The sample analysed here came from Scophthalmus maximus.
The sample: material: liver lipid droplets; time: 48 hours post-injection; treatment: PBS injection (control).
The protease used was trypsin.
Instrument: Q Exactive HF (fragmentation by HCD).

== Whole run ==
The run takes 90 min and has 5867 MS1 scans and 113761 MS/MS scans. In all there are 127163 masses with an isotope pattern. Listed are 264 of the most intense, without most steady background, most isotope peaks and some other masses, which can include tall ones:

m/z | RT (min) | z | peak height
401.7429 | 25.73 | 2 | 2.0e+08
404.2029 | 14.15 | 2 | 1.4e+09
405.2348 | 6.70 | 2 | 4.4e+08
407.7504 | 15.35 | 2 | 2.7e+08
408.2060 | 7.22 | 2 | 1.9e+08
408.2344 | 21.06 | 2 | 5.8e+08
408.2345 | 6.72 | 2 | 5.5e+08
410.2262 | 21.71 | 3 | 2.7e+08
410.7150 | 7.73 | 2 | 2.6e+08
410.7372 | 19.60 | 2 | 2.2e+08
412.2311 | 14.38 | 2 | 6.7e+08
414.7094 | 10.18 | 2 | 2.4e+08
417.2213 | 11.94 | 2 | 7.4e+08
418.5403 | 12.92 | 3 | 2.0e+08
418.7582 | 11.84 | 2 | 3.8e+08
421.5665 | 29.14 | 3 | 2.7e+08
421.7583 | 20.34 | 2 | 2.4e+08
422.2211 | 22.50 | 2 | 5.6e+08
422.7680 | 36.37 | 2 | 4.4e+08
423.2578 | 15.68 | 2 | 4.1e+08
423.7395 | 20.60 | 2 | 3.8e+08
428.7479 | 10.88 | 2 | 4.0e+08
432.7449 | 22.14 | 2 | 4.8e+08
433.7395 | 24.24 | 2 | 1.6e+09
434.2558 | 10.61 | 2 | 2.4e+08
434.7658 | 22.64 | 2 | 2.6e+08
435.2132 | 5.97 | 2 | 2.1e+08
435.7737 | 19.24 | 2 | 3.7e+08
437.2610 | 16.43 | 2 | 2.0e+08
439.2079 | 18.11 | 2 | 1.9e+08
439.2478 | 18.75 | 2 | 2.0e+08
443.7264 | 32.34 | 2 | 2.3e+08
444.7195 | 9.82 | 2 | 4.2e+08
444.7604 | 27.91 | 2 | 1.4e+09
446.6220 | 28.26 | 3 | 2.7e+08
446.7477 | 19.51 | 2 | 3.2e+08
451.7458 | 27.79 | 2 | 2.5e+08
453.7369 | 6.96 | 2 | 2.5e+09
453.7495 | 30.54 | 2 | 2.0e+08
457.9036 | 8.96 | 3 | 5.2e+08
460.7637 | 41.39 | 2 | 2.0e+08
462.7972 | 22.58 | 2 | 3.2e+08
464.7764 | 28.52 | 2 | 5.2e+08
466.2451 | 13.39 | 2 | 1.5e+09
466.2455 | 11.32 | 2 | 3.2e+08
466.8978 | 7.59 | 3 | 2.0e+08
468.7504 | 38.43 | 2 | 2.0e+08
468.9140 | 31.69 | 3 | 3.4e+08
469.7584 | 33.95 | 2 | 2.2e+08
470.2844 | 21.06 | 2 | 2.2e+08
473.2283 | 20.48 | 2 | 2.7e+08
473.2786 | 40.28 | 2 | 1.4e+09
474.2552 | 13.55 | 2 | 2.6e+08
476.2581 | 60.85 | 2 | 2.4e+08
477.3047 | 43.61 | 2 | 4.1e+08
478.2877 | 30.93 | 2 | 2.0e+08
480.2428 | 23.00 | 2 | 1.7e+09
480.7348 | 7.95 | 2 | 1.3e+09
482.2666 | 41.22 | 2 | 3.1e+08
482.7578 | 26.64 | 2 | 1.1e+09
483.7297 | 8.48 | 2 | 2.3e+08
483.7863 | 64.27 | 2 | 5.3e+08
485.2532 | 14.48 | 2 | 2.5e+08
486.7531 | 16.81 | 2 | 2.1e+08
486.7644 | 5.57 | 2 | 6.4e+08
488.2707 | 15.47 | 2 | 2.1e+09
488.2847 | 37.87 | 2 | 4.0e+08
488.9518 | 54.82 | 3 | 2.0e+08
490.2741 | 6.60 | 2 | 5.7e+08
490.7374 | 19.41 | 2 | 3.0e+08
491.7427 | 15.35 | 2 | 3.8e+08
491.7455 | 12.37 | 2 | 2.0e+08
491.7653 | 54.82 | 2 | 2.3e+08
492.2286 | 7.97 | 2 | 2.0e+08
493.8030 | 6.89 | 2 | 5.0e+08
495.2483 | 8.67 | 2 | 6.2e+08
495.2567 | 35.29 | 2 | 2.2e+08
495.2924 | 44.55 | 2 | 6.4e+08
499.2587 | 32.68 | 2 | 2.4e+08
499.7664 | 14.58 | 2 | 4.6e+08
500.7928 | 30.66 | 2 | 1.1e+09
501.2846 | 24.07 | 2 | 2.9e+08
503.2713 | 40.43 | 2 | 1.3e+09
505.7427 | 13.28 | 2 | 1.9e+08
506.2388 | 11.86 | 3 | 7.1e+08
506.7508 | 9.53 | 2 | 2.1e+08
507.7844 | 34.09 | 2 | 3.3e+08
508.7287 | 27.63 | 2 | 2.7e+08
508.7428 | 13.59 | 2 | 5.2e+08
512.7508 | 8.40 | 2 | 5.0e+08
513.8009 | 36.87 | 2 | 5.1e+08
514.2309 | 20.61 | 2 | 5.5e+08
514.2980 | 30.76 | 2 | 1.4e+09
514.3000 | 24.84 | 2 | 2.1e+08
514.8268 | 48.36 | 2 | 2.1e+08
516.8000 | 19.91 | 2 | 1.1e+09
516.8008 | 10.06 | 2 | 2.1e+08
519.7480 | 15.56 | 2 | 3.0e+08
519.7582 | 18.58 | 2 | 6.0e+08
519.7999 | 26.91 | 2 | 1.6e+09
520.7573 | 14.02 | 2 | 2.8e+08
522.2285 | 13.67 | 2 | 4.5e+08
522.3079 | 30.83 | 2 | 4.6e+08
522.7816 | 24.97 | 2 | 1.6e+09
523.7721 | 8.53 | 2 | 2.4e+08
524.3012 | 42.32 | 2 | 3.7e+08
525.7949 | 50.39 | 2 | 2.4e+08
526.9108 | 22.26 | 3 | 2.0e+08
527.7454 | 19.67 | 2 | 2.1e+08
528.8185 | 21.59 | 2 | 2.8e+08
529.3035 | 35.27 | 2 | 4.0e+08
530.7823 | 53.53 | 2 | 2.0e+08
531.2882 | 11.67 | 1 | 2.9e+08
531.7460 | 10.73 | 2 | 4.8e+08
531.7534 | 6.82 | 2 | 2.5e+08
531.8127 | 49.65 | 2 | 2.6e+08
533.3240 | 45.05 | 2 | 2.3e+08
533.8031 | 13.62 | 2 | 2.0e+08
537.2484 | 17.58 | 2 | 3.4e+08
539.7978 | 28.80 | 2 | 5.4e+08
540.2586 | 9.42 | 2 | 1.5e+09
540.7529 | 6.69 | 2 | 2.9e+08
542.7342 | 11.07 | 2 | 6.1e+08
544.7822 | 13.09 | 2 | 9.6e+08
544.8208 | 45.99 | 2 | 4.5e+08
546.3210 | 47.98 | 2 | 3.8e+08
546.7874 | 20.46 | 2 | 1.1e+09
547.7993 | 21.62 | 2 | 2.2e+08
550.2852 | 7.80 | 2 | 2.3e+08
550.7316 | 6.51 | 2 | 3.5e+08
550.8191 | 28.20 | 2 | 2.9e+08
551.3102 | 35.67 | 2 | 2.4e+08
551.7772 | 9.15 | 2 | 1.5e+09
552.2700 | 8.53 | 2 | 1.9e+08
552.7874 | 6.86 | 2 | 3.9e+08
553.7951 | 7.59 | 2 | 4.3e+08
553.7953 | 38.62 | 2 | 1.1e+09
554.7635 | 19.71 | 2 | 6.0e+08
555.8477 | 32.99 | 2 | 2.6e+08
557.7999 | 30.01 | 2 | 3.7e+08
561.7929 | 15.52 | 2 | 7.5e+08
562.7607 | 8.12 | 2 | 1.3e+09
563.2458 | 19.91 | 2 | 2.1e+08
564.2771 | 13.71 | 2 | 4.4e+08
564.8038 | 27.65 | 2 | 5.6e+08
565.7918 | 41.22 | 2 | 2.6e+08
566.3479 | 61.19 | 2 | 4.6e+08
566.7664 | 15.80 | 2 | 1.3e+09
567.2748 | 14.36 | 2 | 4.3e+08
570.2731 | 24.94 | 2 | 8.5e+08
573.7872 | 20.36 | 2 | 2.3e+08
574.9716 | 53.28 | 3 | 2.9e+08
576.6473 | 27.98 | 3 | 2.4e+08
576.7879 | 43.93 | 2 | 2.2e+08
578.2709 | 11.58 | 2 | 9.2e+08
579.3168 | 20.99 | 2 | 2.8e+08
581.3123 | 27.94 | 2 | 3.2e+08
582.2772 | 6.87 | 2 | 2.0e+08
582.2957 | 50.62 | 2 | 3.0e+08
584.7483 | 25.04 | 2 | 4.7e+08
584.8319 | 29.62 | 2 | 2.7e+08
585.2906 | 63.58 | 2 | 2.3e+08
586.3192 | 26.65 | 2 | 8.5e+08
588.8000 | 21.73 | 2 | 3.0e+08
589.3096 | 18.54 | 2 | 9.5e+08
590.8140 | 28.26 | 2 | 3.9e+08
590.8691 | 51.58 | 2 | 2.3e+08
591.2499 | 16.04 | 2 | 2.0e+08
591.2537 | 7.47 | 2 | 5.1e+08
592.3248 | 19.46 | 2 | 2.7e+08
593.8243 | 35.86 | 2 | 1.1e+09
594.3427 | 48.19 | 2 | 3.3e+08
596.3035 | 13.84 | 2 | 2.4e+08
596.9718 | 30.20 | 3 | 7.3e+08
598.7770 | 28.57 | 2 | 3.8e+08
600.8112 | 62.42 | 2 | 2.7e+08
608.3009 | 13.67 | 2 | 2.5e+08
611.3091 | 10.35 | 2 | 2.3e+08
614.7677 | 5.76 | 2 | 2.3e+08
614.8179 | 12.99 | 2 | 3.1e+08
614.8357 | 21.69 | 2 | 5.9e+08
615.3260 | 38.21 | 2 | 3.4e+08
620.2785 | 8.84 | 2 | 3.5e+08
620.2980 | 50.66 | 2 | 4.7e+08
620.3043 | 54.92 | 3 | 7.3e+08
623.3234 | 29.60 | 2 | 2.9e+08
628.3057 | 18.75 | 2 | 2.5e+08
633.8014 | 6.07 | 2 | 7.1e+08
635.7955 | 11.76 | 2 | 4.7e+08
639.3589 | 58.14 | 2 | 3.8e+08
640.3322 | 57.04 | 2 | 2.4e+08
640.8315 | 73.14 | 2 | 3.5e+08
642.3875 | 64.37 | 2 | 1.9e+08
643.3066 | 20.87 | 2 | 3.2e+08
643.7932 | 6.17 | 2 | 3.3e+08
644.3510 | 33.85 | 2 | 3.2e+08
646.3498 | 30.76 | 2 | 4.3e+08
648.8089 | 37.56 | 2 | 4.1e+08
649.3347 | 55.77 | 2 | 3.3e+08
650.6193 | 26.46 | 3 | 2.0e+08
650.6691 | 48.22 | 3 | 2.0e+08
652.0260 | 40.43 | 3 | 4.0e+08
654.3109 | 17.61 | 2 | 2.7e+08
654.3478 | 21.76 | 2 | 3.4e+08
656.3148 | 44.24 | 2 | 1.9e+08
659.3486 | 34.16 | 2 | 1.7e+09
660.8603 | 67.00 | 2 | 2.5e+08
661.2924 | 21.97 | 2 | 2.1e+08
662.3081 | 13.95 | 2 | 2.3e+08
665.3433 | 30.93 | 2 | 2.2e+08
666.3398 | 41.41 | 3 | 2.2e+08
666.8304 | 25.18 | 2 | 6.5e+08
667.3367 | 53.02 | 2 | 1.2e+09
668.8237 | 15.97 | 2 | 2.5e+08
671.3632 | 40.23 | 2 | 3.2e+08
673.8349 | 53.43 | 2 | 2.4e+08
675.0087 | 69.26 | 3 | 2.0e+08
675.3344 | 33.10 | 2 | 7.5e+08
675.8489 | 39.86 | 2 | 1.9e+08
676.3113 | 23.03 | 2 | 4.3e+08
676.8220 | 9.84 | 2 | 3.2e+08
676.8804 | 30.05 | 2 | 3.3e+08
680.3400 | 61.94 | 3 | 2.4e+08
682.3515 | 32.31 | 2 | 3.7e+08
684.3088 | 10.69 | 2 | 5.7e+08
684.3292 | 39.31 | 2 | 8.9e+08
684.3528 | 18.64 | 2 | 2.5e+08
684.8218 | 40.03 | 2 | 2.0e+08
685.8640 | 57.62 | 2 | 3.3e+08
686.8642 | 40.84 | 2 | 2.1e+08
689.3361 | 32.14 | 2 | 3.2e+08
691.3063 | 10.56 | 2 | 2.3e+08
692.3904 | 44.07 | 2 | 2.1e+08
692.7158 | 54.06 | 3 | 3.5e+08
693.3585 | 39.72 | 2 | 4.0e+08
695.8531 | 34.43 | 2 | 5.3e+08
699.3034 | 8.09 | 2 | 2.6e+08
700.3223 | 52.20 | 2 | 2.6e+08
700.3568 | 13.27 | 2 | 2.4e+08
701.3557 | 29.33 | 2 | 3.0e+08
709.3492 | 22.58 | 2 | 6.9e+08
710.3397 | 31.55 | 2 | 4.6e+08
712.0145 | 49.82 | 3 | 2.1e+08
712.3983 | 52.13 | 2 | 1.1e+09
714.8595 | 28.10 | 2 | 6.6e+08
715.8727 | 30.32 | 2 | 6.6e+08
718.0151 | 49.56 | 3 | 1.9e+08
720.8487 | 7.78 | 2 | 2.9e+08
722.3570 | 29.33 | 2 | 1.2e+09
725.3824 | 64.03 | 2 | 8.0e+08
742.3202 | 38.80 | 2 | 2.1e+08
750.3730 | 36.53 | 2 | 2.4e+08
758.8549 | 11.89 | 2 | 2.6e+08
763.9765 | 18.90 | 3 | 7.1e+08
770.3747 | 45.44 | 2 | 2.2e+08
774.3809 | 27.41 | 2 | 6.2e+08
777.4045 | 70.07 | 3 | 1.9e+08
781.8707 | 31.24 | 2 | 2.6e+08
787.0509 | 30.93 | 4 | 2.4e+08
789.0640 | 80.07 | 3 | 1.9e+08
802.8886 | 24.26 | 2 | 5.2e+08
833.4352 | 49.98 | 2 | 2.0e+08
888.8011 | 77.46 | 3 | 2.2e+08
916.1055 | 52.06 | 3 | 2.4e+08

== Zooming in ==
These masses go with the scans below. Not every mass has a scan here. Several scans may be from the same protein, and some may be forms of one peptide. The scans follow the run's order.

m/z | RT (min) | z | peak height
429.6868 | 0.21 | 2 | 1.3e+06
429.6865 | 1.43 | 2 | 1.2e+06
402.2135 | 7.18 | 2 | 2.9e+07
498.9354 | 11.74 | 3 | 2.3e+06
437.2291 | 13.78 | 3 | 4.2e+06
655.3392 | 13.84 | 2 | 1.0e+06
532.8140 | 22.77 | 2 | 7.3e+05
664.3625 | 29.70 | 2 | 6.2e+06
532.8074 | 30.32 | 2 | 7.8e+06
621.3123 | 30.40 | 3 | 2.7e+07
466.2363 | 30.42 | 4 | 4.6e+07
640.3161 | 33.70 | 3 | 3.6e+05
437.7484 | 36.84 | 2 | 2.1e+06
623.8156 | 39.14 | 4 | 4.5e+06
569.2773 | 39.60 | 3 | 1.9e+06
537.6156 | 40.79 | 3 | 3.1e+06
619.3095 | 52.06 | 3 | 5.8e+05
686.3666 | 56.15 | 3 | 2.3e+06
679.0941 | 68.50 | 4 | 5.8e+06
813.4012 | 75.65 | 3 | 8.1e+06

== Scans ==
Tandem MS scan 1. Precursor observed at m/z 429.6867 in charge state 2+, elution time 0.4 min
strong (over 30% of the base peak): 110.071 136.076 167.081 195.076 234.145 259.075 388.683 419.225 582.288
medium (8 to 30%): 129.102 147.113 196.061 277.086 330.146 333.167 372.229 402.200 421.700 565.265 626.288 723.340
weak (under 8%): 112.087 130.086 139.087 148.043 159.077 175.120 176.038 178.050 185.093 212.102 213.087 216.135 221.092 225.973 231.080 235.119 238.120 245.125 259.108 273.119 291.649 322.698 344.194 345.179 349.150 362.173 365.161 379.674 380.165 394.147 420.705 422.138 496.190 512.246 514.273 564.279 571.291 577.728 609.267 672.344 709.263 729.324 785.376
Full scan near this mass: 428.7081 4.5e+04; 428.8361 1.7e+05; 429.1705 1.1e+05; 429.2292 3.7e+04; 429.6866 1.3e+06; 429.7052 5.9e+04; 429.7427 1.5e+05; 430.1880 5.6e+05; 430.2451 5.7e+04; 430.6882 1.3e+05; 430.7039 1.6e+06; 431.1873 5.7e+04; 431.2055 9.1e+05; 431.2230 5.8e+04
Best match: EM(+15.99)YGQSK
Confidence: secure
Peak assignments: 582.288 y5, 259.075 b2-18, 419.225 y4, 136.076 immonium Y, 234.145 y2, 129.102 y1-18, 147.113 y1, 333.167 y6-64(2+), 565.265 y5-17, 277.086 b2, 402.200 y4-17, 213.087 b2-64, 130.086 y1-17, 345.179 y3-17, 564.279 y5-18, 422.138 b3-18, 216.135 y2-18, 291.649 y5(2+), 344.194 y3-18, 365.161 y6(2+), 729.324 y6, 349.150 int. YGQ, 273.119 int. GQS, 496.190 int. M(+15.99)YGQ, 221.092 int. YG

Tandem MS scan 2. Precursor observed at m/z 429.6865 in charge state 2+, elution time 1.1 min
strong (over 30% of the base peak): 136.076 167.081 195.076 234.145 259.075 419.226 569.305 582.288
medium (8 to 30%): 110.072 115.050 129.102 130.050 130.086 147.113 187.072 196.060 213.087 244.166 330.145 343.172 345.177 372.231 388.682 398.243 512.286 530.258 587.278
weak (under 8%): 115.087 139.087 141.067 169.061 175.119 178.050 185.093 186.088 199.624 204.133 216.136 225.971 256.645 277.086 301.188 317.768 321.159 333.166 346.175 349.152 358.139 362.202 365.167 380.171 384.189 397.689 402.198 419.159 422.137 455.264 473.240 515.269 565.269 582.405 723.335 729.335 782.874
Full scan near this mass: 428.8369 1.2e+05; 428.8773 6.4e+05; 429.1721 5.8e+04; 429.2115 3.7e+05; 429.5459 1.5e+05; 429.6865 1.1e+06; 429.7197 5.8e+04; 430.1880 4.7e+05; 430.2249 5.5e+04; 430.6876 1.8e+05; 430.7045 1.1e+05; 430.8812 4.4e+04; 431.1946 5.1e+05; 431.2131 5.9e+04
The same precursor as scan 1. Shared peaks include scan 1's b2, y1, y2, y4, y5 and y6(2+).
Best match: EM(+15.99)YGQSK
Confidence: secure
Peak assignments: 582.288 y5, 259.075 b2-18, 419.226 y4, 136.076 immonium Y, 234.145 y2, 129.102 y1-18, 147.113 y1, 213.087 b2-64, 345.177 y3-17, 130.086 y1-17, 333.166 y6-64(2+), 349.152 int. YGQ, 402.198 y4-17, 216.136 y2-18, 565.269 y5-17, 277.086 b2, 397.689 prec-64(2+), 362.202 y3, 422.137 b3-18, 365.167 y6(2+), 186.088 int. GQ

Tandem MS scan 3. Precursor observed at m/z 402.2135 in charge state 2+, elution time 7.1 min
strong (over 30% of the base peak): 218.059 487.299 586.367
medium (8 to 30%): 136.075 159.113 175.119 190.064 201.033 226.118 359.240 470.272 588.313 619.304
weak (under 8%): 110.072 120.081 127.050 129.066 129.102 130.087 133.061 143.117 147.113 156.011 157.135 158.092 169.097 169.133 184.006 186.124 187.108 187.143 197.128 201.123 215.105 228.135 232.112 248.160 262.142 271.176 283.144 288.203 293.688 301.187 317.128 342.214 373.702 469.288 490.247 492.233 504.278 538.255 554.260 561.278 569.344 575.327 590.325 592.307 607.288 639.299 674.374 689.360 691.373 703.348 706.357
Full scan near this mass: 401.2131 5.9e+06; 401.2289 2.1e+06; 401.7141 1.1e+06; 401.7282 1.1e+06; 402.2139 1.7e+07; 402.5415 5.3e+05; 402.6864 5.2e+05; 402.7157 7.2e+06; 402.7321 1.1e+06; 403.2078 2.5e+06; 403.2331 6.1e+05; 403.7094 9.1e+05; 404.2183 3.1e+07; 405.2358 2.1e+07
Best match: GC(+57.02)VQALR
Confidence: secure
Peak assignments: 586.367 y5, 487.299 y4, 218.059 b2, 359.240 y3, 175.119 y1, 190.064 a2, 470.272 y4-17, 288.203 y2, 469.288 y4-18, 317.128 b3, 373.702 y6(2+), 228.135 int. VQ, 569.344 y5-17, 293.688 y5(2+), 158.092 y1-17, 342.214 y3-17, 271.176 y2-17

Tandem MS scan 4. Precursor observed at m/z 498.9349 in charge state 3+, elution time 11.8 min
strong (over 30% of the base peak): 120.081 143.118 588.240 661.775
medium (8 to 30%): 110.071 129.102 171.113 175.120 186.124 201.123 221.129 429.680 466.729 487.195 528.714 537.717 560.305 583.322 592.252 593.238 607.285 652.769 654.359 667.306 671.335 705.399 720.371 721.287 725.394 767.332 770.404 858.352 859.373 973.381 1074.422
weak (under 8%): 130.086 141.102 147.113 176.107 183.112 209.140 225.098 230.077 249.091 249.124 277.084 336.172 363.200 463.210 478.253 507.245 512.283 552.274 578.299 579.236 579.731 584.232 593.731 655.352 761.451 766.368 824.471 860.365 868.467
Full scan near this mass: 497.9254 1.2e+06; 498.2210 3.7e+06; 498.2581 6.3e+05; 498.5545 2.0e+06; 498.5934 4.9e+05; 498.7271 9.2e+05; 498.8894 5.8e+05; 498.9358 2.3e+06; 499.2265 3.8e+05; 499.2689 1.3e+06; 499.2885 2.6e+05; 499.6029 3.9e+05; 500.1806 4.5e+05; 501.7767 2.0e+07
Best match: (+57.02)-KLDEQVAAAHLDK
Confidence: uncertain
Other candidates: K(+57.02)LDEQVAAAHLDK - outside chance
Peak assignments, assuming the first: 725.394 y7, 110.071 immonium H, 654.359 y6, 671.335 b5, 129.102 y1-18, 770.404 b6, 583.322 y5, 186.124 b1, 147.113 y1, 141.102 b2-18(2+), 512.283 y4, 363.200 y7(2+), 130.086 y1-17, 552.274 b10-17(2+), 824.471 y8, 336.172 b5(2+)

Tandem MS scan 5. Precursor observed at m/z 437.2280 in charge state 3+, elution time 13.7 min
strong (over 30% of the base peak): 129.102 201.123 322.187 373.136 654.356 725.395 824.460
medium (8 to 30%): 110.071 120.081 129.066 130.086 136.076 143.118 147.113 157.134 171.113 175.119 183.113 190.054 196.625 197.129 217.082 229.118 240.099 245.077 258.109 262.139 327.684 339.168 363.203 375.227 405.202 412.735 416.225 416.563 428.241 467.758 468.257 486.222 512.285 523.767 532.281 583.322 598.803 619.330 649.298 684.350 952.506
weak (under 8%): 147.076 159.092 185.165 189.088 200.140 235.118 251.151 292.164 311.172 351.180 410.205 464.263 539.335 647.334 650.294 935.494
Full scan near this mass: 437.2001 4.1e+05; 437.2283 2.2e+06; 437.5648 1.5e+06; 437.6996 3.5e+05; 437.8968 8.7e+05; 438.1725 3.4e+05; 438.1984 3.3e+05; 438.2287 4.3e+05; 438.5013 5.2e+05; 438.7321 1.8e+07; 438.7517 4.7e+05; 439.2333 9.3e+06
Best match: LDEQVAAAHLDK
Confidence: secure
Peak assignments: 725.395 y7, 654.356 y6, 824.460 y8, 201.123 a2, 129.102 y1-18, 373.136 int. DEQ, 322.187 int. AHL, 229.118 b2, 110.071 immonium H, 583.322 y5, 147.113 y1, 468.257 y9-17(2+), 217.082 int. DE-28, 240.099 int. EQ-18, 130.086 y1-17, 512.285 y4, 258.109 int. EQ, 245.077 int. DE, 363.203 y7(2+), 467.758 y9-18(2+), 375.227 y3, 598.803 y11(2+), 262.139 y2, 143.118 int. VA-28, 412.735 y8(2+), 171.113 int. VA, 952.506 y9, 486.222 b4, 532.281 y10-18(2+), 327.684 y6(2+), 251.151 int. HL, 935.494 y9-17, 292.164 y5(2+), 351.180 int. AAAH

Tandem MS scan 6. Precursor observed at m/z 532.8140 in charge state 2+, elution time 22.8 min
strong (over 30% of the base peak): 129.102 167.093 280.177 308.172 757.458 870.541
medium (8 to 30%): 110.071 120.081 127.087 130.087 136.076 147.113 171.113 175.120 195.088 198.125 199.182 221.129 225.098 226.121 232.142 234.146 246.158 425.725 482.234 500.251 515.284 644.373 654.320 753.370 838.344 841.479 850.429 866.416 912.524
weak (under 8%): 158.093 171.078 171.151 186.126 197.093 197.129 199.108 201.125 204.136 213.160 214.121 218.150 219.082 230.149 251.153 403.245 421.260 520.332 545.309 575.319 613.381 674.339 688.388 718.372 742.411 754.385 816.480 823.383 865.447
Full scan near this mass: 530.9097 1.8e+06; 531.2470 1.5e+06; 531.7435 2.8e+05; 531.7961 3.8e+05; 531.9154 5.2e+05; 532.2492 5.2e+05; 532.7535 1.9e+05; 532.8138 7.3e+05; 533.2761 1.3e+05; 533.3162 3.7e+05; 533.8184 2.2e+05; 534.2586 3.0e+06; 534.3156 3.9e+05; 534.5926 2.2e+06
Best match: H(+57.02)IIVLAEGR
Confidence: uncertain
Other candidates: (+57.02)-HIIVLAEGR - outside chance
Peak assignments, assuming the first: 757.458 y7, 167.093 a1, 280.177 a2, 870.541 y8, 308.172 b2, 110.071 immonium H, 175.120 y1, 232.142 y2, 644.373 y6, 213.160 int. IV, 158.093 y1-17, 403.245 b3-18, 421.260 b3, 545.309 y5, 520.332 b4

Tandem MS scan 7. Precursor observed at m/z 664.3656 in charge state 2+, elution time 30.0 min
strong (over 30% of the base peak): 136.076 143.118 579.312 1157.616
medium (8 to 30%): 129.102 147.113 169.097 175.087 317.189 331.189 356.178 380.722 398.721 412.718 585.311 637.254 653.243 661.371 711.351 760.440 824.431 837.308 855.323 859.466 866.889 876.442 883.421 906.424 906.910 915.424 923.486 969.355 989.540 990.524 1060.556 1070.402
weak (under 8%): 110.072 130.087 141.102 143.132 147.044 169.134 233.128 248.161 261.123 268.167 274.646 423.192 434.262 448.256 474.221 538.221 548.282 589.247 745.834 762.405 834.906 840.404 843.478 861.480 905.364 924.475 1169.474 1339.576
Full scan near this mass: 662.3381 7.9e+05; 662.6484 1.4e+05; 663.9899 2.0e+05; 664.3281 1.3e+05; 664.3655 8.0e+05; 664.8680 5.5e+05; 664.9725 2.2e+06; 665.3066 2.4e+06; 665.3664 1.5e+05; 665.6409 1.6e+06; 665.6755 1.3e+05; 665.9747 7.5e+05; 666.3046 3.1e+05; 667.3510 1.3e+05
Best match: (+57.02)-IPAINVNDSVTK
Confidence: probable
Peak assignments: 143.118 a1, 1157.616 y11, 579.312 y11(2+), 876.442 y8, 1060.556 y10, 989.540 y9, 147.113 y1, 129.102 y1-18, 248.161 y2, 762.405 y7, 268.167 b2, 130.087 y1-17, 434.262 y4

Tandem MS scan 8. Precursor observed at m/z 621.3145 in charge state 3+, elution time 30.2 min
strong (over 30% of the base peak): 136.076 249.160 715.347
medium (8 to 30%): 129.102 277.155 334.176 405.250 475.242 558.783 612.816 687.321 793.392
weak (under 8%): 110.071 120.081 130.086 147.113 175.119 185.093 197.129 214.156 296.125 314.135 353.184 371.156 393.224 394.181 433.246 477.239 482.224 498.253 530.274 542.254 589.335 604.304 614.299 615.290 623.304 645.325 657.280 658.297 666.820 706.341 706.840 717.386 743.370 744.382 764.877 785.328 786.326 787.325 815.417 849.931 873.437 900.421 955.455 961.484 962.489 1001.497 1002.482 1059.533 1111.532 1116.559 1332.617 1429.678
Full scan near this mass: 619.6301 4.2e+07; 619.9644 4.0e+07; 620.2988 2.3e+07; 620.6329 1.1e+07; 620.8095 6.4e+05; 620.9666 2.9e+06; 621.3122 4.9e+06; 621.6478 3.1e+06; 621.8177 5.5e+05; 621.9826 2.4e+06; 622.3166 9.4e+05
Best match: YLGVPSEGPFKPDHYR
Confidence: secure
Peak assignments: 715.347 y12(2+), 136.076 immonium Y, 249.160 a2, 793.392 y14(2+), 334.176 b3, 277.155 b2, 687.321 y5, 475.242 y3, 558.783 y9(2+), 405.250 a4, 1116.559 y9, 1059.533 y8, 666.820 y11(2+), 706.840 y12-17(2+), 706.341 y12-18(2+), 623.304 y10(2+), 849.931 y15(2+), 120.081 immonium F, 175.119 y1, 962.489 y7, 815.417 y6, 185.093 int. PS, 764.877 y13(2+), 371.156 int. PSEG, 110.071 immonium H, 197.129 int. VP, 314.135 int. PSE, 296.125 int. PSE-18, 530.274 y8(2+), 1429.678 y12, 433.246 b4, 614.299 y10-18(2+)

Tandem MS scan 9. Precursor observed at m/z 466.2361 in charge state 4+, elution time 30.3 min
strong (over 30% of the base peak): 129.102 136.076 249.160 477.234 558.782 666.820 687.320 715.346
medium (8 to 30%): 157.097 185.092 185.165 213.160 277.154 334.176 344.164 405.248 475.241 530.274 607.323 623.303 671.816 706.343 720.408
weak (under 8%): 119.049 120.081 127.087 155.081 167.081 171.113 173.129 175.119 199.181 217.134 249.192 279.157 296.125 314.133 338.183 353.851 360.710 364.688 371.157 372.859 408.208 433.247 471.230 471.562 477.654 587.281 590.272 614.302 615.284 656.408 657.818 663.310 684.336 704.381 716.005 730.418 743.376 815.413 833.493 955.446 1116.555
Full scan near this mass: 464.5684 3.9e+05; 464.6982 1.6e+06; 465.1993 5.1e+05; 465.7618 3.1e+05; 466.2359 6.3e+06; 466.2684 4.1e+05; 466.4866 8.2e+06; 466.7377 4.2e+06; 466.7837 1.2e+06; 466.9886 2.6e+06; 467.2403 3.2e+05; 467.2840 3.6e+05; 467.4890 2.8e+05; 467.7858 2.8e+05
Same neutral mass as scan 8, at another charge and at about the same time. The peaks in common include that scan's y5, y6, y8(2+), y9, y9(2+), y10(2+), y11(2+) and y12(2+).
Best match: YLGVPSEGPFKPDHYR
Confidence: secure
Peak assignments: 136.076 immonium Y, 129.102 int. GV-28, 477.234 y12(3+), 715.346 y12(2+), 249.160 a2, 687.320 y5, 666.820 y11(2+), 558.782 y9(2+), 277.154 b2, 475.241 y3, 623.303 y10(2+), 157.097 int. GV, 334.176 b3, 530.274 y8(2+), 344.164 y5(2+), 185.092 int. PS, 405.248 a4, 706.343 y12-18(2+), 353.851 y8(3+), 120.081 immonium F, 175.119 y1, 614.302 y10-18(2+), 433.247 b4, 127.087 int. GP-28, 815.413 y6, 155.081 int. GP, 296.125 int. PSE-18, 657.818 y11-18(2+), 372.859 y9(3+), 171.113 int. LG, 371.157 int. PSEG, 590.272 y4, 1116.555 y9, 314.133 int. PSE, 408.208 y6(2+), 167.081 int. PS-18, 338.183 y2

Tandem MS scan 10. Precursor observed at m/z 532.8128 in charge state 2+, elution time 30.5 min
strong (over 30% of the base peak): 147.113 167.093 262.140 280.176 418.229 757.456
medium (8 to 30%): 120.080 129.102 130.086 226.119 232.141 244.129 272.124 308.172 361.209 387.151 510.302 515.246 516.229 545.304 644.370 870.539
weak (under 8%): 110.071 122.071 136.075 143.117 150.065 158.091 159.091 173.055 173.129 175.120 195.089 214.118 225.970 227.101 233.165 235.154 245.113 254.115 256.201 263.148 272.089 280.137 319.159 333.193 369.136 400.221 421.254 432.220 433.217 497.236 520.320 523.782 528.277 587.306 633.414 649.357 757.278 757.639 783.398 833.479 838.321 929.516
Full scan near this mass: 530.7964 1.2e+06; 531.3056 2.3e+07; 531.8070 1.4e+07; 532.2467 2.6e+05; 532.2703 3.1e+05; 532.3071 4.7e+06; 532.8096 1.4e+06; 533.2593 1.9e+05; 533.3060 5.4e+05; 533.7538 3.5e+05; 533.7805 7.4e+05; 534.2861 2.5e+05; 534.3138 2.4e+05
Best match: H(+57.02)IIVLAEGR
Confidence: uncertain
Other candidates: (+57.02)-HIIVLAEGR - outside chance
Peak assignments, assuming the first: 757.456 y7, 167.093 a1, 280.176 a2, 308.172 b2, 870.539 y8, 644.370 y6, 232.141 y2, 545.304 y5, 110.071 immonium H, 421.254 b3, 175.120 y1, 432.220 y4, 520.320 b4, 528.277 y5-17, 633.414 b5, 158.091 y1-17, 833.479 b7

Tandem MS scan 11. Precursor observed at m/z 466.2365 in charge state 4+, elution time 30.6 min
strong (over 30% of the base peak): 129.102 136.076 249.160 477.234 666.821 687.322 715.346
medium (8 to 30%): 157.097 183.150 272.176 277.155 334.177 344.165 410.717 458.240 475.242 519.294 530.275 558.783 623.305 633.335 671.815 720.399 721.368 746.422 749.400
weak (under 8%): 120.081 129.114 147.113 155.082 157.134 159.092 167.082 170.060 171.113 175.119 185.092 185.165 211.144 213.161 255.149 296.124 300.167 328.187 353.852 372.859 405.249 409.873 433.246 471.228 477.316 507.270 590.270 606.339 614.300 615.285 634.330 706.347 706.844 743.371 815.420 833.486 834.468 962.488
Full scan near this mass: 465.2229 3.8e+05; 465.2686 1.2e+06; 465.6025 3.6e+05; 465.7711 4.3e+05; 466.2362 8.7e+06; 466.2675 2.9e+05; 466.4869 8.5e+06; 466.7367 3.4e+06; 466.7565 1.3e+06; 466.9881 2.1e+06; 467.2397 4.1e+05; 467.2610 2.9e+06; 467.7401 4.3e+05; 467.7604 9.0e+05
The same precursor as scan 9 and at about the same time. The peaks in common include scan 9's y8(2+), y8(3+), y9(2+), y9(3+), y10(2+), y11(2+), y12(2+) and y12(3+).
Best match: YLGVPSEGPFKPDHYR
Confidence: secure
Peak assignments: 136.076 immonium Y, 129.102 int. GV-28, 715.346 y12(2+), 249.160 a2, 477.234 y12(3+), 687.322 y5, 666.821 y11(2+), 558.783 y9(2+), 623.305 y10(2+), 475.242 y3, 344.165 y5(2+), 157.097 int. GV, 277.155 b2, 334.177 b3, 530.275 y8(2+), 175.119 y1, 185.092 int. PS, 815.420 y6, 433.246 b4, 405.249 a4, 706.844 y12-18(2+) isotope, 614.300 y10-18(2+), 590.270 y4, 353.852 y8(3+), 372.859 y9(3+), 120.081 immonium F, 171.113 int. LG, 706.347 y12-18(2+), 167.082 int. PS-18, 962.488 y7, 129.114 immonium R, 155.082 int. GP

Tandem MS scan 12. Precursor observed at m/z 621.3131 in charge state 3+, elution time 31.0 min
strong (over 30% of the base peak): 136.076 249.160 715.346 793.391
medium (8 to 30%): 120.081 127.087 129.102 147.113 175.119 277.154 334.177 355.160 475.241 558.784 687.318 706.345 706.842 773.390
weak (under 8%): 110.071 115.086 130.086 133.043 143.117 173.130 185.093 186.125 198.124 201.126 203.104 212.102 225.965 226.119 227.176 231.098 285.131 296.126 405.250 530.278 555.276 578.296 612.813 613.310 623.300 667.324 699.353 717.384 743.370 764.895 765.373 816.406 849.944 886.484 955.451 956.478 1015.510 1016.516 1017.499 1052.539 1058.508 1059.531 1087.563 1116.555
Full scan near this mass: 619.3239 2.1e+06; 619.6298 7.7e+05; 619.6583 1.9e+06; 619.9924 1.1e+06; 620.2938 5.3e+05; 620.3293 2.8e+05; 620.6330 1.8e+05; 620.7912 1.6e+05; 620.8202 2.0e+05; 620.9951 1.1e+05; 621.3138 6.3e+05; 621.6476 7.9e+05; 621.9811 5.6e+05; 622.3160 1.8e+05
The same neutral mass as scan 11, at another charge and at about the same time. The peaks in common include that scan's b3, y1, y3, y5, y8(2+), y9(2+), y10(2+) and y12(2+).
Best match: YLGVPSEGPFKPDHYR
Confidence: secure
Peak assignments: 715.346 y12(2+), 136.076 immonium Y, 249.160 a2, 793.391 y14(2+), 334.177 b3, 277.154 b2, 687.318 y5, 475.241 y3, 558.784 y9(2+), 175.119 y1, 120.081 immonium F, 706.842 y12-17(2+), 706.345 y12-18(2+), 849.944 y15(2+), 623.300 y10(2+), 1116.555 y9, 110.071 immonium H, 1059.531 y8, 185.093 int. PS, 530.278 y8(2+)

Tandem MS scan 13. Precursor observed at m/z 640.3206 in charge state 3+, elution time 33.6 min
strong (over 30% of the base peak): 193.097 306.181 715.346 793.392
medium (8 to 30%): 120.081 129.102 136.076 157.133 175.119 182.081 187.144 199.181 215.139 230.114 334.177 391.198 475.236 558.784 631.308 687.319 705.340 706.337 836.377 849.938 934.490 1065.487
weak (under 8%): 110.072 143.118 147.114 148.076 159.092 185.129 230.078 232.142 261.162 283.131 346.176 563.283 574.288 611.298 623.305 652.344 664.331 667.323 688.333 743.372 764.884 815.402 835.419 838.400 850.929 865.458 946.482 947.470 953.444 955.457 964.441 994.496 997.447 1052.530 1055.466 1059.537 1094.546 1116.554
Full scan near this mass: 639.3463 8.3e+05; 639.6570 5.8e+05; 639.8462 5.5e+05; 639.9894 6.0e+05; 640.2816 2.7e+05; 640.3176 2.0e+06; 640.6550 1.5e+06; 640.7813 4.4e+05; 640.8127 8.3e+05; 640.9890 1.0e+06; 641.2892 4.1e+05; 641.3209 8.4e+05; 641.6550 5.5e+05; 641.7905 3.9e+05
Against scan 8, the neutral mass is about 57.02 Da heavier. The peaks in common include that scan's y8, y9, y9(2+), y10(2+), y12(2+), y13(2+), y14(2+) and y15(2+). Moved by the same mass: scan 8's b2 to 334.177, b3 to 391.198.
Best match: (+57.02)-YLGVPSEGPFKPDHYR
Confidence: probable
Peak assignments: 715.346 y12(2+), 193.097 a1, 306.181 a2, 793.392 y14(2+), 687.319 y5, 391.198 b3, 136.076 immonium Y, 120.081 immonium F, 849.938 y15(2+), 475.236 y3, 175.119 y1, 706.337 y12-18(2+), 558.784 y9(2+), 334.177 b2, 1116.554 y9, 110.072 immonium H, 764.884 y13(2+), 623.305 y10(2+), 1059.537 y8

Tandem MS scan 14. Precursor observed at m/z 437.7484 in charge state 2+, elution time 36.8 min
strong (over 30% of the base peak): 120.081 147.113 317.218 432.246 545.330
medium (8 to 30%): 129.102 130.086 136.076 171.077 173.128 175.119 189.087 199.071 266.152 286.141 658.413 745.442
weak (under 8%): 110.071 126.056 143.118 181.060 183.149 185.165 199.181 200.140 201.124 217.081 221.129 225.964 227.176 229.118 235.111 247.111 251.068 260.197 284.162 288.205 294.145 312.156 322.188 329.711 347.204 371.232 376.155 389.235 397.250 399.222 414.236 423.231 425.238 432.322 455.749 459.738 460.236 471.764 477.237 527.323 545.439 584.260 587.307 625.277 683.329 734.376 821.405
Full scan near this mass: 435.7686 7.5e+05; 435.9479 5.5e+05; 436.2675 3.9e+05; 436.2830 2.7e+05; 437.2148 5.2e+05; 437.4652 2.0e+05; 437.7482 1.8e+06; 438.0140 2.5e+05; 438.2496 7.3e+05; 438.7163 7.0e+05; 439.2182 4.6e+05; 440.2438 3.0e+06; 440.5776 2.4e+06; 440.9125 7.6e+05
Best match: ESLIDGIK
Confidence: favoured
Other candidates: ESILDGLK - outside chance
Peak assignments, assuming the first: 545.330 y5, 432.246 y4, 317.218 y3, 147.113 y1, 658.413 y6, 129.102 y1-18, 199.071 b2-18, 130.086 y1-17, 745.442 y7, 173.128 int. SL-28, 189.087 a2, 286.141 int. IDG, 527.323 y5-18, 260.197 y2, 199.181 int. LI-28, 312.156 b3-18, 201.124 int. SL, 329.711 y6(2+), 217.081 b2, 399.222 int. LIDG, 425.238 b4-18, 414.236 y4-18, 227.176 int. LI, 229.118 int. ID

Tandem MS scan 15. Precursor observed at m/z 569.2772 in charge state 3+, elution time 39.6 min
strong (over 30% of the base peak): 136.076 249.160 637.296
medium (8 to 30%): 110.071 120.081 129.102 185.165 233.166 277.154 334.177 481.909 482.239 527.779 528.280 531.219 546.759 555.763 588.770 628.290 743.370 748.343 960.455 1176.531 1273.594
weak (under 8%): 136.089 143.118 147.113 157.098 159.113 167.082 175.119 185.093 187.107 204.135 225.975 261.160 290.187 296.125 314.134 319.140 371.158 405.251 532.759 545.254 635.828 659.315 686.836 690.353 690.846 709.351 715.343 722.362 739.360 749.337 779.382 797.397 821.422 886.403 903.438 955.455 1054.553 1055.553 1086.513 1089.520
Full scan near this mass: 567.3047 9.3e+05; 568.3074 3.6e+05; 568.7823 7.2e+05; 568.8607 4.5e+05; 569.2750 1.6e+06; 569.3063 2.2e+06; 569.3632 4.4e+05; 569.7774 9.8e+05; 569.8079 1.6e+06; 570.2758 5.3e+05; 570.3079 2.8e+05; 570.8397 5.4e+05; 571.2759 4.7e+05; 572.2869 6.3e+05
Against scan 9, the neutral mass is about 156.11 Da lighter. Recurring here: scan 9's b2 and b3. Shifted by that mass, divided by the ion's charge: scan 9's y3 to 319.140 (y2 here), y5 to 531.219 (y4 here), y6 to 659.315 (y5 here), y9 to 960.455 (y8 here), y10(2+) to 545.254 (y9(2+) here).
Best match: YLGVPSEGPFKPDHY
Confidence: secure
Peak assignments: 637.296 y11(2+), 136.076 immonium Y, 249.160 a2, 129.102 int. GV-28, 334.177 b3, 277.154 b2, 120.081 immonium F, 960.455 y8, 531.219 y4, 628.290 y11-18(2+), 110.071 immonium H, 1176.531 y10, 588.770 y10(2+), 1273.594 y11, 886.403 y7-17, 722.362 int. PFKPDH, 185.093 int. PS, 319.140 y2, 296.125 int. PSE-18, 903.438 y7, 157.098 int. GV, 715.343 y13(2+), 371.158 int. PSEG, 314.134 int. PSE, 545.254 y9(2+), 167.082 int. PS-18, 686.836 y12(2+), 659.315 y5

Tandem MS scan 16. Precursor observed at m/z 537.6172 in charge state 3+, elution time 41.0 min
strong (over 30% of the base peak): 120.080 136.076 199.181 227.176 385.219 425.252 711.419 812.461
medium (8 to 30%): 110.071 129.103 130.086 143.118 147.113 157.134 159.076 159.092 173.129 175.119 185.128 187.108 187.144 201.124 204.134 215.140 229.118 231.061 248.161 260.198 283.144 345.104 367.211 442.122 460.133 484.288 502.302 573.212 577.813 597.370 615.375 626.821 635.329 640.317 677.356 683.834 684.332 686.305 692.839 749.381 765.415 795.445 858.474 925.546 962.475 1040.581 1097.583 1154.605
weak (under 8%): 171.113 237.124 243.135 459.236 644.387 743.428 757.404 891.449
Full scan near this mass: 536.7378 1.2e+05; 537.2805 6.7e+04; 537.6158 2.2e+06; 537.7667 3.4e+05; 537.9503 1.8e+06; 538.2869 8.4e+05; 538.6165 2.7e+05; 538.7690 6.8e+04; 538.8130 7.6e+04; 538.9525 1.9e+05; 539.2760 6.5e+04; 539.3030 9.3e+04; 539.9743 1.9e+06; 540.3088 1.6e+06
Best match: ILDDGGDLTNLVHTK
Confidence: secure
Peak assignments: 199.181 a2, 812.461 y7, 385.219 y3, 227.176 b2, 711.419 y6, 692.839 y13(2+), 147.113 y1, 129.103 y1-18, 925.546 y8, 201.124 int. LD-28, 484.288 y4, 749.381 y14(2+), 110.071 immonium H, 248.161 y2, 577.813 y11(2+), 229.118 int. LD, 684.332 y13-17(2+), 597.370 y5, 345.104 int. DDGG, 231.061 int. DD, 130.086 y1-17, 367.211 y3-18, 686.305 b7, 635.329 y12(2+), 187.144 int. LT-28, 1154.605 y11, 215.140 int. LT, 626.821 y12-17(2+), 1097.583 y10, 1040.581 y9, 683.834 y13-18(2+), 795.445 y7-17

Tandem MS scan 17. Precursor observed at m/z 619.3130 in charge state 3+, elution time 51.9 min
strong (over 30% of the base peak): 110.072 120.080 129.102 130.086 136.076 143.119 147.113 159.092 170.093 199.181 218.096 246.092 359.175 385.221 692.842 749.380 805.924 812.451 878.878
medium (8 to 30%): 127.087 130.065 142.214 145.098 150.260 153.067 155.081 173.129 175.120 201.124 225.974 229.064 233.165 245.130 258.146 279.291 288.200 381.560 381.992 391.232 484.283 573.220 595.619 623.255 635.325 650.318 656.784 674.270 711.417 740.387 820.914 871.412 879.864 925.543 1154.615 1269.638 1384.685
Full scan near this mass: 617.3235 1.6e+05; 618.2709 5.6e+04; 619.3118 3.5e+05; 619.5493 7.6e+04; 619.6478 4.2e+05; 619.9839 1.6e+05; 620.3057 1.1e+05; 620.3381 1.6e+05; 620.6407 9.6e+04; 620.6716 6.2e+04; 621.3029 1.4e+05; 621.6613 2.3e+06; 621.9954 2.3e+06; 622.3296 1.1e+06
Compared with scan 16, the neutral mass is about 245.09 Da heavier. Shared peaks include scan 16's y4, y6, y7, y8, y11, y12(2+), y13(2+) and y14(2+).
Best match: NMILDDGGDLTNLVHTK
Confidence: secure
Peak assignments: 218.096 a2, 246.092 b2, 129.102 y1-18, 359.175 b3, 749.380 y14(2+), 147.113 y1, 110.072 immonium H, 812.451 y7, 692.842 y13(2+), 385.221 y3, 805.924 y15(2+), 130.086 y1-17, 925.543 y8, 1384.685 y13, 711.417 y6, 245.130 int. MI, 1269.638 y12, 635.325 y12(2+), 740.387 y14-18(2+), 1154.615 y11, 484.283 y4, 229.064 b2-17

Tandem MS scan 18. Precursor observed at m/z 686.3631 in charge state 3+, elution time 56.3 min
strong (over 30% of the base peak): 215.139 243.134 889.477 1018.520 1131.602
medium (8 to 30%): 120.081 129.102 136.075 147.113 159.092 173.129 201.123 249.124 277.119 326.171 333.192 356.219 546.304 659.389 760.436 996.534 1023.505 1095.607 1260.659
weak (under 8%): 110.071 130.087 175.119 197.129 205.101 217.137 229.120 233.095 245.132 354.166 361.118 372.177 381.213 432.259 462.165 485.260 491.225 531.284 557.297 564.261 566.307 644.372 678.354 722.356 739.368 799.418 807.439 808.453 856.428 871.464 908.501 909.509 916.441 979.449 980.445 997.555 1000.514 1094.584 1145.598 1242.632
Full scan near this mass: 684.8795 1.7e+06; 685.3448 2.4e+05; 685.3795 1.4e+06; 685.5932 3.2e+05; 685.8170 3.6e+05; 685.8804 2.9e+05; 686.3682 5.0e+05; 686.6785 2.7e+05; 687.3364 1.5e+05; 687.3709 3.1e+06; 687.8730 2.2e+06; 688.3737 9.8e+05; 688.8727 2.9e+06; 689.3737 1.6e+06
Best match: no reliable match

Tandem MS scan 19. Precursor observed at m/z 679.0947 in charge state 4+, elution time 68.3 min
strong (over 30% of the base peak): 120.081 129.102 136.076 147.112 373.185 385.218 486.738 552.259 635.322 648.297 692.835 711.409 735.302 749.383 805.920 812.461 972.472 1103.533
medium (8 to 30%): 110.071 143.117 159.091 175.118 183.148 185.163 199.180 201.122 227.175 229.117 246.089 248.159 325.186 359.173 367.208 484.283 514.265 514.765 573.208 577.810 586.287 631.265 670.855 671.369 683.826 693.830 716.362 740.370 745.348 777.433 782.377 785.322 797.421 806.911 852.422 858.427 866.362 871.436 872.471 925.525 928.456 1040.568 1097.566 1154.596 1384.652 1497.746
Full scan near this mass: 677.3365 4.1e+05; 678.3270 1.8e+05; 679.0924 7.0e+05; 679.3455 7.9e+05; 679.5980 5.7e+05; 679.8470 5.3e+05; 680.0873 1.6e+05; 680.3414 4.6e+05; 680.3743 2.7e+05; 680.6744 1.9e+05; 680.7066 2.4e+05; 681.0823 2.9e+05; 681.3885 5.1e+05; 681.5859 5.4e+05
Against scan 17, the neutral mass is about 857.43 Da heavier. Recurring here: scan 17's y4, y6, y7, y11, y12(2+), y13(2+), y14(2+) and y15(2+).
Best match: FKDEQPLNMILDDGGDLTNLVHTK
Confidence: secure
Peak assignments: 749.383 y14(2+), 120.081 immonium F, 648.297 b5, 692.835 y13(2+), 385.218 y3, 812.461 y7, 805.920 y15(2+), 129.102 y1-18, 635.322 y12(2+), 972.472 b8, 147.112 y1, 373.185 b3-18, 486.738 b8(2+), 711.409 y6, 552.259 b9(2+), 248.159 y2, 1384.652 y13, 246.089 int. NM, 740.370 y14-18(2+), 359.173 int. LNM, 484.283 y4, 928.456 y17(2+), 1097.566 y20(2+), 199.180 int. IL-28, 110.071 immonium H, 577.810 y11(2+), 683.826 y13-18(2+), 201.122 int. LD-28, 1154.596 y11, 631.265 b5-17, 1040.568 y9, 325.186 int. PLN, 1497.746 y14, 367.208 y3-18, 745.348 b6, 871.436 y16(2+), 227.175 int. IL, 858.427 b7, 229.117 int. LD

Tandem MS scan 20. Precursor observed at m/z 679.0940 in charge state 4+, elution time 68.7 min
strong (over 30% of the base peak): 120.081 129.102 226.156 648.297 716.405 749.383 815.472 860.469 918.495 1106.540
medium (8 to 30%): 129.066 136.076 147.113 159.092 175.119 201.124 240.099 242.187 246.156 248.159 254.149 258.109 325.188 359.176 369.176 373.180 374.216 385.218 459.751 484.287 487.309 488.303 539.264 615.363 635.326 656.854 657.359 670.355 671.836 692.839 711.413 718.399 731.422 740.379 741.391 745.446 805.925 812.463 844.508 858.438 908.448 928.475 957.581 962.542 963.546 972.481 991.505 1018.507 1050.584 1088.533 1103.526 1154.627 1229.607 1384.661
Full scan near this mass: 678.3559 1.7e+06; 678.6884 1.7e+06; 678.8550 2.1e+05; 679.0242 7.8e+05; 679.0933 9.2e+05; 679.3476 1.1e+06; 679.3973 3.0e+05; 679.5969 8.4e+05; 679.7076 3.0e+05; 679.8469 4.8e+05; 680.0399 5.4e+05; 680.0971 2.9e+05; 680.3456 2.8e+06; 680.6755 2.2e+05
Same precursor as scan 19 and at about the same time. Shared peaks include that scan's y6, y7, y12(2+), y13, y13(2+), y14(2+), y15(2+) and y17(2+).
Best match: FKDEQPLNMILDDGGDLTNLVHTK
Confidence: secure
Peak assignments: 120.081 immonium F, 1106.540 b20-18(2+), 129.102 y1-18, 749.383 y14(2+), 648.297 b5, 692.839 y13(2+), 385.218 y3, 812.463 y7, 805.925 y15(2+), 147.113 y1, 711.413 y6, 359.176 int. LNM, 635.326 y12(2+), 1103.526 b9, 740.379 y14-18(2+), 972.481 b8, 325.188 int. PLN, 928.475 y17(2+), 373.180 b6(2+), 1154.627 y11, 1384.661 y13, 248.159 y2, 858.438 b7, 484.287 y4

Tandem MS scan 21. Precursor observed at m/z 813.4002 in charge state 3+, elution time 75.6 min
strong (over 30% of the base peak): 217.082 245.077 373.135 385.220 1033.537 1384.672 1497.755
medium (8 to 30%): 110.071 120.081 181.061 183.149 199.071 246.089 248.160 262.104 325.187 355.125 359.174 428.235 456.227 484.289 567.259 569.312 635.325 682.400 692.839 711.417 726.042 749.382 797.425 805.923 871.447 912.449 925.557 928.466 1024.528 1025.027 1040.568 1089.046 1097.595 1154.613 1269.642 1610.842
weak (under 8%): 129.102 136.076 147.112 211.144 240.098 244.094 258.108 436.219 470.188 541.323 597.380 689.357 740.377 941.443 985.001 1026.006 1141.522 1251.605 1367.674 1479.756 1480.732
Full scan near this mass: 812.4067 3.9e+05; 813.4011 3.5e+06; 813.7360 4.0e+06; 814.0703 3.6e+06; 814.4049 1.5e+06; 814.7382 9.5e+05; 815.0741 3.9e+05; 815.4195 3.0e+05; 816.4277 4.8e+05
Compared with scan 20, this peptide measures about 275.17 Da lighter. The peaks in common include that scan's y6, y11, y12(2+), y13, y13(2+), y14(2+), y15(2+) and y17(2+). Shifted by that mass: scan 20's b5 to 373.135 (b3 here).
Best match: DEQPLNMILDDGGDLTNLVHTK
Confidence: secure
Peak assignments: 1033.537 y19(2+), 245.077 b2, 217.082 a2, 1497.755 y14, 1384.672 y13, 373.135 b3, 385.220 y3, 456.227 int. PLNM, 325.187 int. PLN, 1154.613 y11, 1269.642 y12, 569.312 int. PLNMI, 749.382 y14(2+), 1025.027 y19-17(2+), 928.466 y17(2+), 711.417 y6, 484.289 y4, 805.923 y15(2+), 1024.528 y19-18(2+), 359.174 int. LNM, 248.160 y2, 1097.595 y10, 1610.842 y15, 183.149 int. PL-28, 246.089 int. NM, 682.400 int. PLNMIL, 871.447 y16(2+), 692.839 y13(2+), 1089.046 y20-17(2+), 635.325 y12(2+), 355.125 b3-18, 110.071 immonium H, 1040.568 y9, 211.144 int. PL, 985.001 y18(2+), 1479.756 y14-18, 129.102 y1-18, 689.357 y19(3+), 1480.732 y14-17, 147.112 y1, 740.377 y14-18(2+), 941.443 b8, 240.098 int. EQ-18, 470.188 b4, 258.108 int. EQ

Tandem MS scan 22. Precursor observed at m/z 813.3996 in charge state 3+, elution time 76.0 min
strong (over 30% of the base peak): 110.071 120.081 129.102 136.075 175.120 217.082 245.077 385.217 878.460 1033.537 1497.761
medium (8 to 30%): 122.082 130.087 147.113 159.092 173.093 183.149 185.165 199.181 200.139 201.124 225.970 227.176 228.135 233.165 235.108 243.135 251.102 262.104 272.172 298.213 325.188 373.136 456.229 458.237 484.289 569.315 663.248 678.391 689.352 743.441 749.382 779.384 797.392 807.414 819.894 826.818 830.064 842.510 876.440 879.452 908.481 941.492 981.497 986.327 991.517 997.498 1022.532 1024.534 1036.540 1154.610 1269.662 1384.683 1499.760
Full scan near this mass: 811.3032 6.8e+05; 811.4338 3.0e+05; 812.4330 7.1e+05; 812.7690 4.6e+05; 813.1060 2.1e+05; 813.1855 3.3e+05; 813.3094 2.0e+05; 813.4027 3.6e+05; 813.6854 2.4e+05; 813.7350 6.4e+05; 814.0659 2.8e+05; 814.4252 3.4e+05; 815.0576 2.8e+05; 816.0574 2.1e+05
The same precursor as scan 21 and at about the same time. Recurring here: scan 21's y1, y3, y4, y11, y13, y14, y14(2+) and y19(2+).
Best match: DEQPLNMILDDGGDLTNLVHTK
Confidence: probable
Peak assignments: 1033.537 y19(2+), 245.077 b2, 110.071 immonium H, 129.102 y1-18, 217.082 a2, 385.217 y3, 1497.761 y14, 749.382 y14(2+), 1384.683 y13, 147.113 y1, 569.315 int. PLNMI, 1154.610 y11, 1024.534 y19-18(2+), 456.229 int. PLNM, 325.188 int. PLN, 373.136 b3, 130.087 y1-17, 484.289 y4

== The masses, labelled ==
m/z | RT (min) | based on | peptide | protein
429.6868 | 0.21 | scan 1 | EM(+15.99)YGQSK | Adenosylhomocysteinase (A0A6A4RIN4)
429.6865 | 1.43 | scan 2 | EM(+15.99)YGQSK | Adenosylhomocysteinase (A0A6A4RIN4)
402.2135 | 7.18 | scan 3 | GC(+57.02)VQALR | Adenosylhomocysteinase (A0A6A4RIN4)
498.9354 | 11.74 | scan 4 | (+57.02)-KLDEQVAAAHLDK (site uncertain) | Adenosylhomocysteinase (A0A6A4RIN4)
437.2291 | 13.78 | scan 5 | LDEQVAAAHLDK | Adenosylhomocysteinase (A0A6A4RIN4)
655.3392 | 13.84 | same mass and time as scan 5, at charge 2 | LDEQVAAAHLDK | Adenosylhomocysteinase (A0A6A4RIN4)
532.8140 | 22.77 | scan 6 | H(+57.02)IIVLAEGR (site uncertain) | Adenosylhomocysteinase (A0A6A4RIN4)
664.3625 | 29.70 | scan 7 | (+57.02)-IPAINVNDSVTK | Adenosylhomocysteinase (A0A6A4RIN4)
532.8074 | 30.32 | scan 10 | H(+57.02)IIVLAEGR (site uncertain) | Adenosylhomocysteinase (A0A6A4RIN4)
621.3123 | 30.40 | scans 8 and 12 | YLGVPSEGPFKPDHYR | Adenosylhomocysteinase (A0A6A4RIN4)
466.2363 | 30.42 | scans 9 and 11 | YLGVPSEGPFKPDHYR | Adenosylhomocysteinase (A0A6A4RIN4)
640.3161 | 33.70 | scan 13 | (+57.02)-YLGVPSEGPFKPDHYR | Adenosylhomocysteinase (A0A6A4RIN4)
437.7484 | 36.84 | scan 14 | ESLIDGIK (I or L uncertain) | Adenosylhomocysteinase (A0A6A4RIN4)
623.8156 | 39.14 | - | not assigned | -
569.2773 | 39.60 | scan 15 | YLGVPSEGPFKPDHY | Adenosylhomocysteinase (A0A6A4RIN4)
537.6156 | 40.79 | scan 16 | ILDDGGDLTNLVHTK | Adenosylhomocysteinase (A0A6A4RIN4)
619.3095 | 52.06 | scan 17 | NMILDDGGDLTNLVHTK | Adenosylhomocysteinase (A0A6A4RIN4)
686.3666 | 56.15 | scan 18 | not assigned | -
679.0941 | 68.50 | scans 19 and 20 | FKDEQPLNMILDDGGDLTNLVHTK | Adenosylhomocysteinase (A0A6A4RIN4)
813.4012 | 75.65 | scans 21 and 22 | DEQPLNMILDDGGDLTNLVHTK | Adenosylhomocysteinase (A0A6A4RIN4)

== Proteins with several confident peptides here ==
- Scans 1, 2, 3, 4, 5, 6, 7, 8, 9, 10, 11, 12, 13, 14, 15, 16, 17, 19, 20, 21 and 22: 13 peptides of Adenosylhomocysteinase (F2P81_025401, A0A6A4RIN4). These scans cover residues 230-236, 313-336, 369-380, 391-398, 421-427, 529-537, 583-595 and 610-625 of its 626 residues.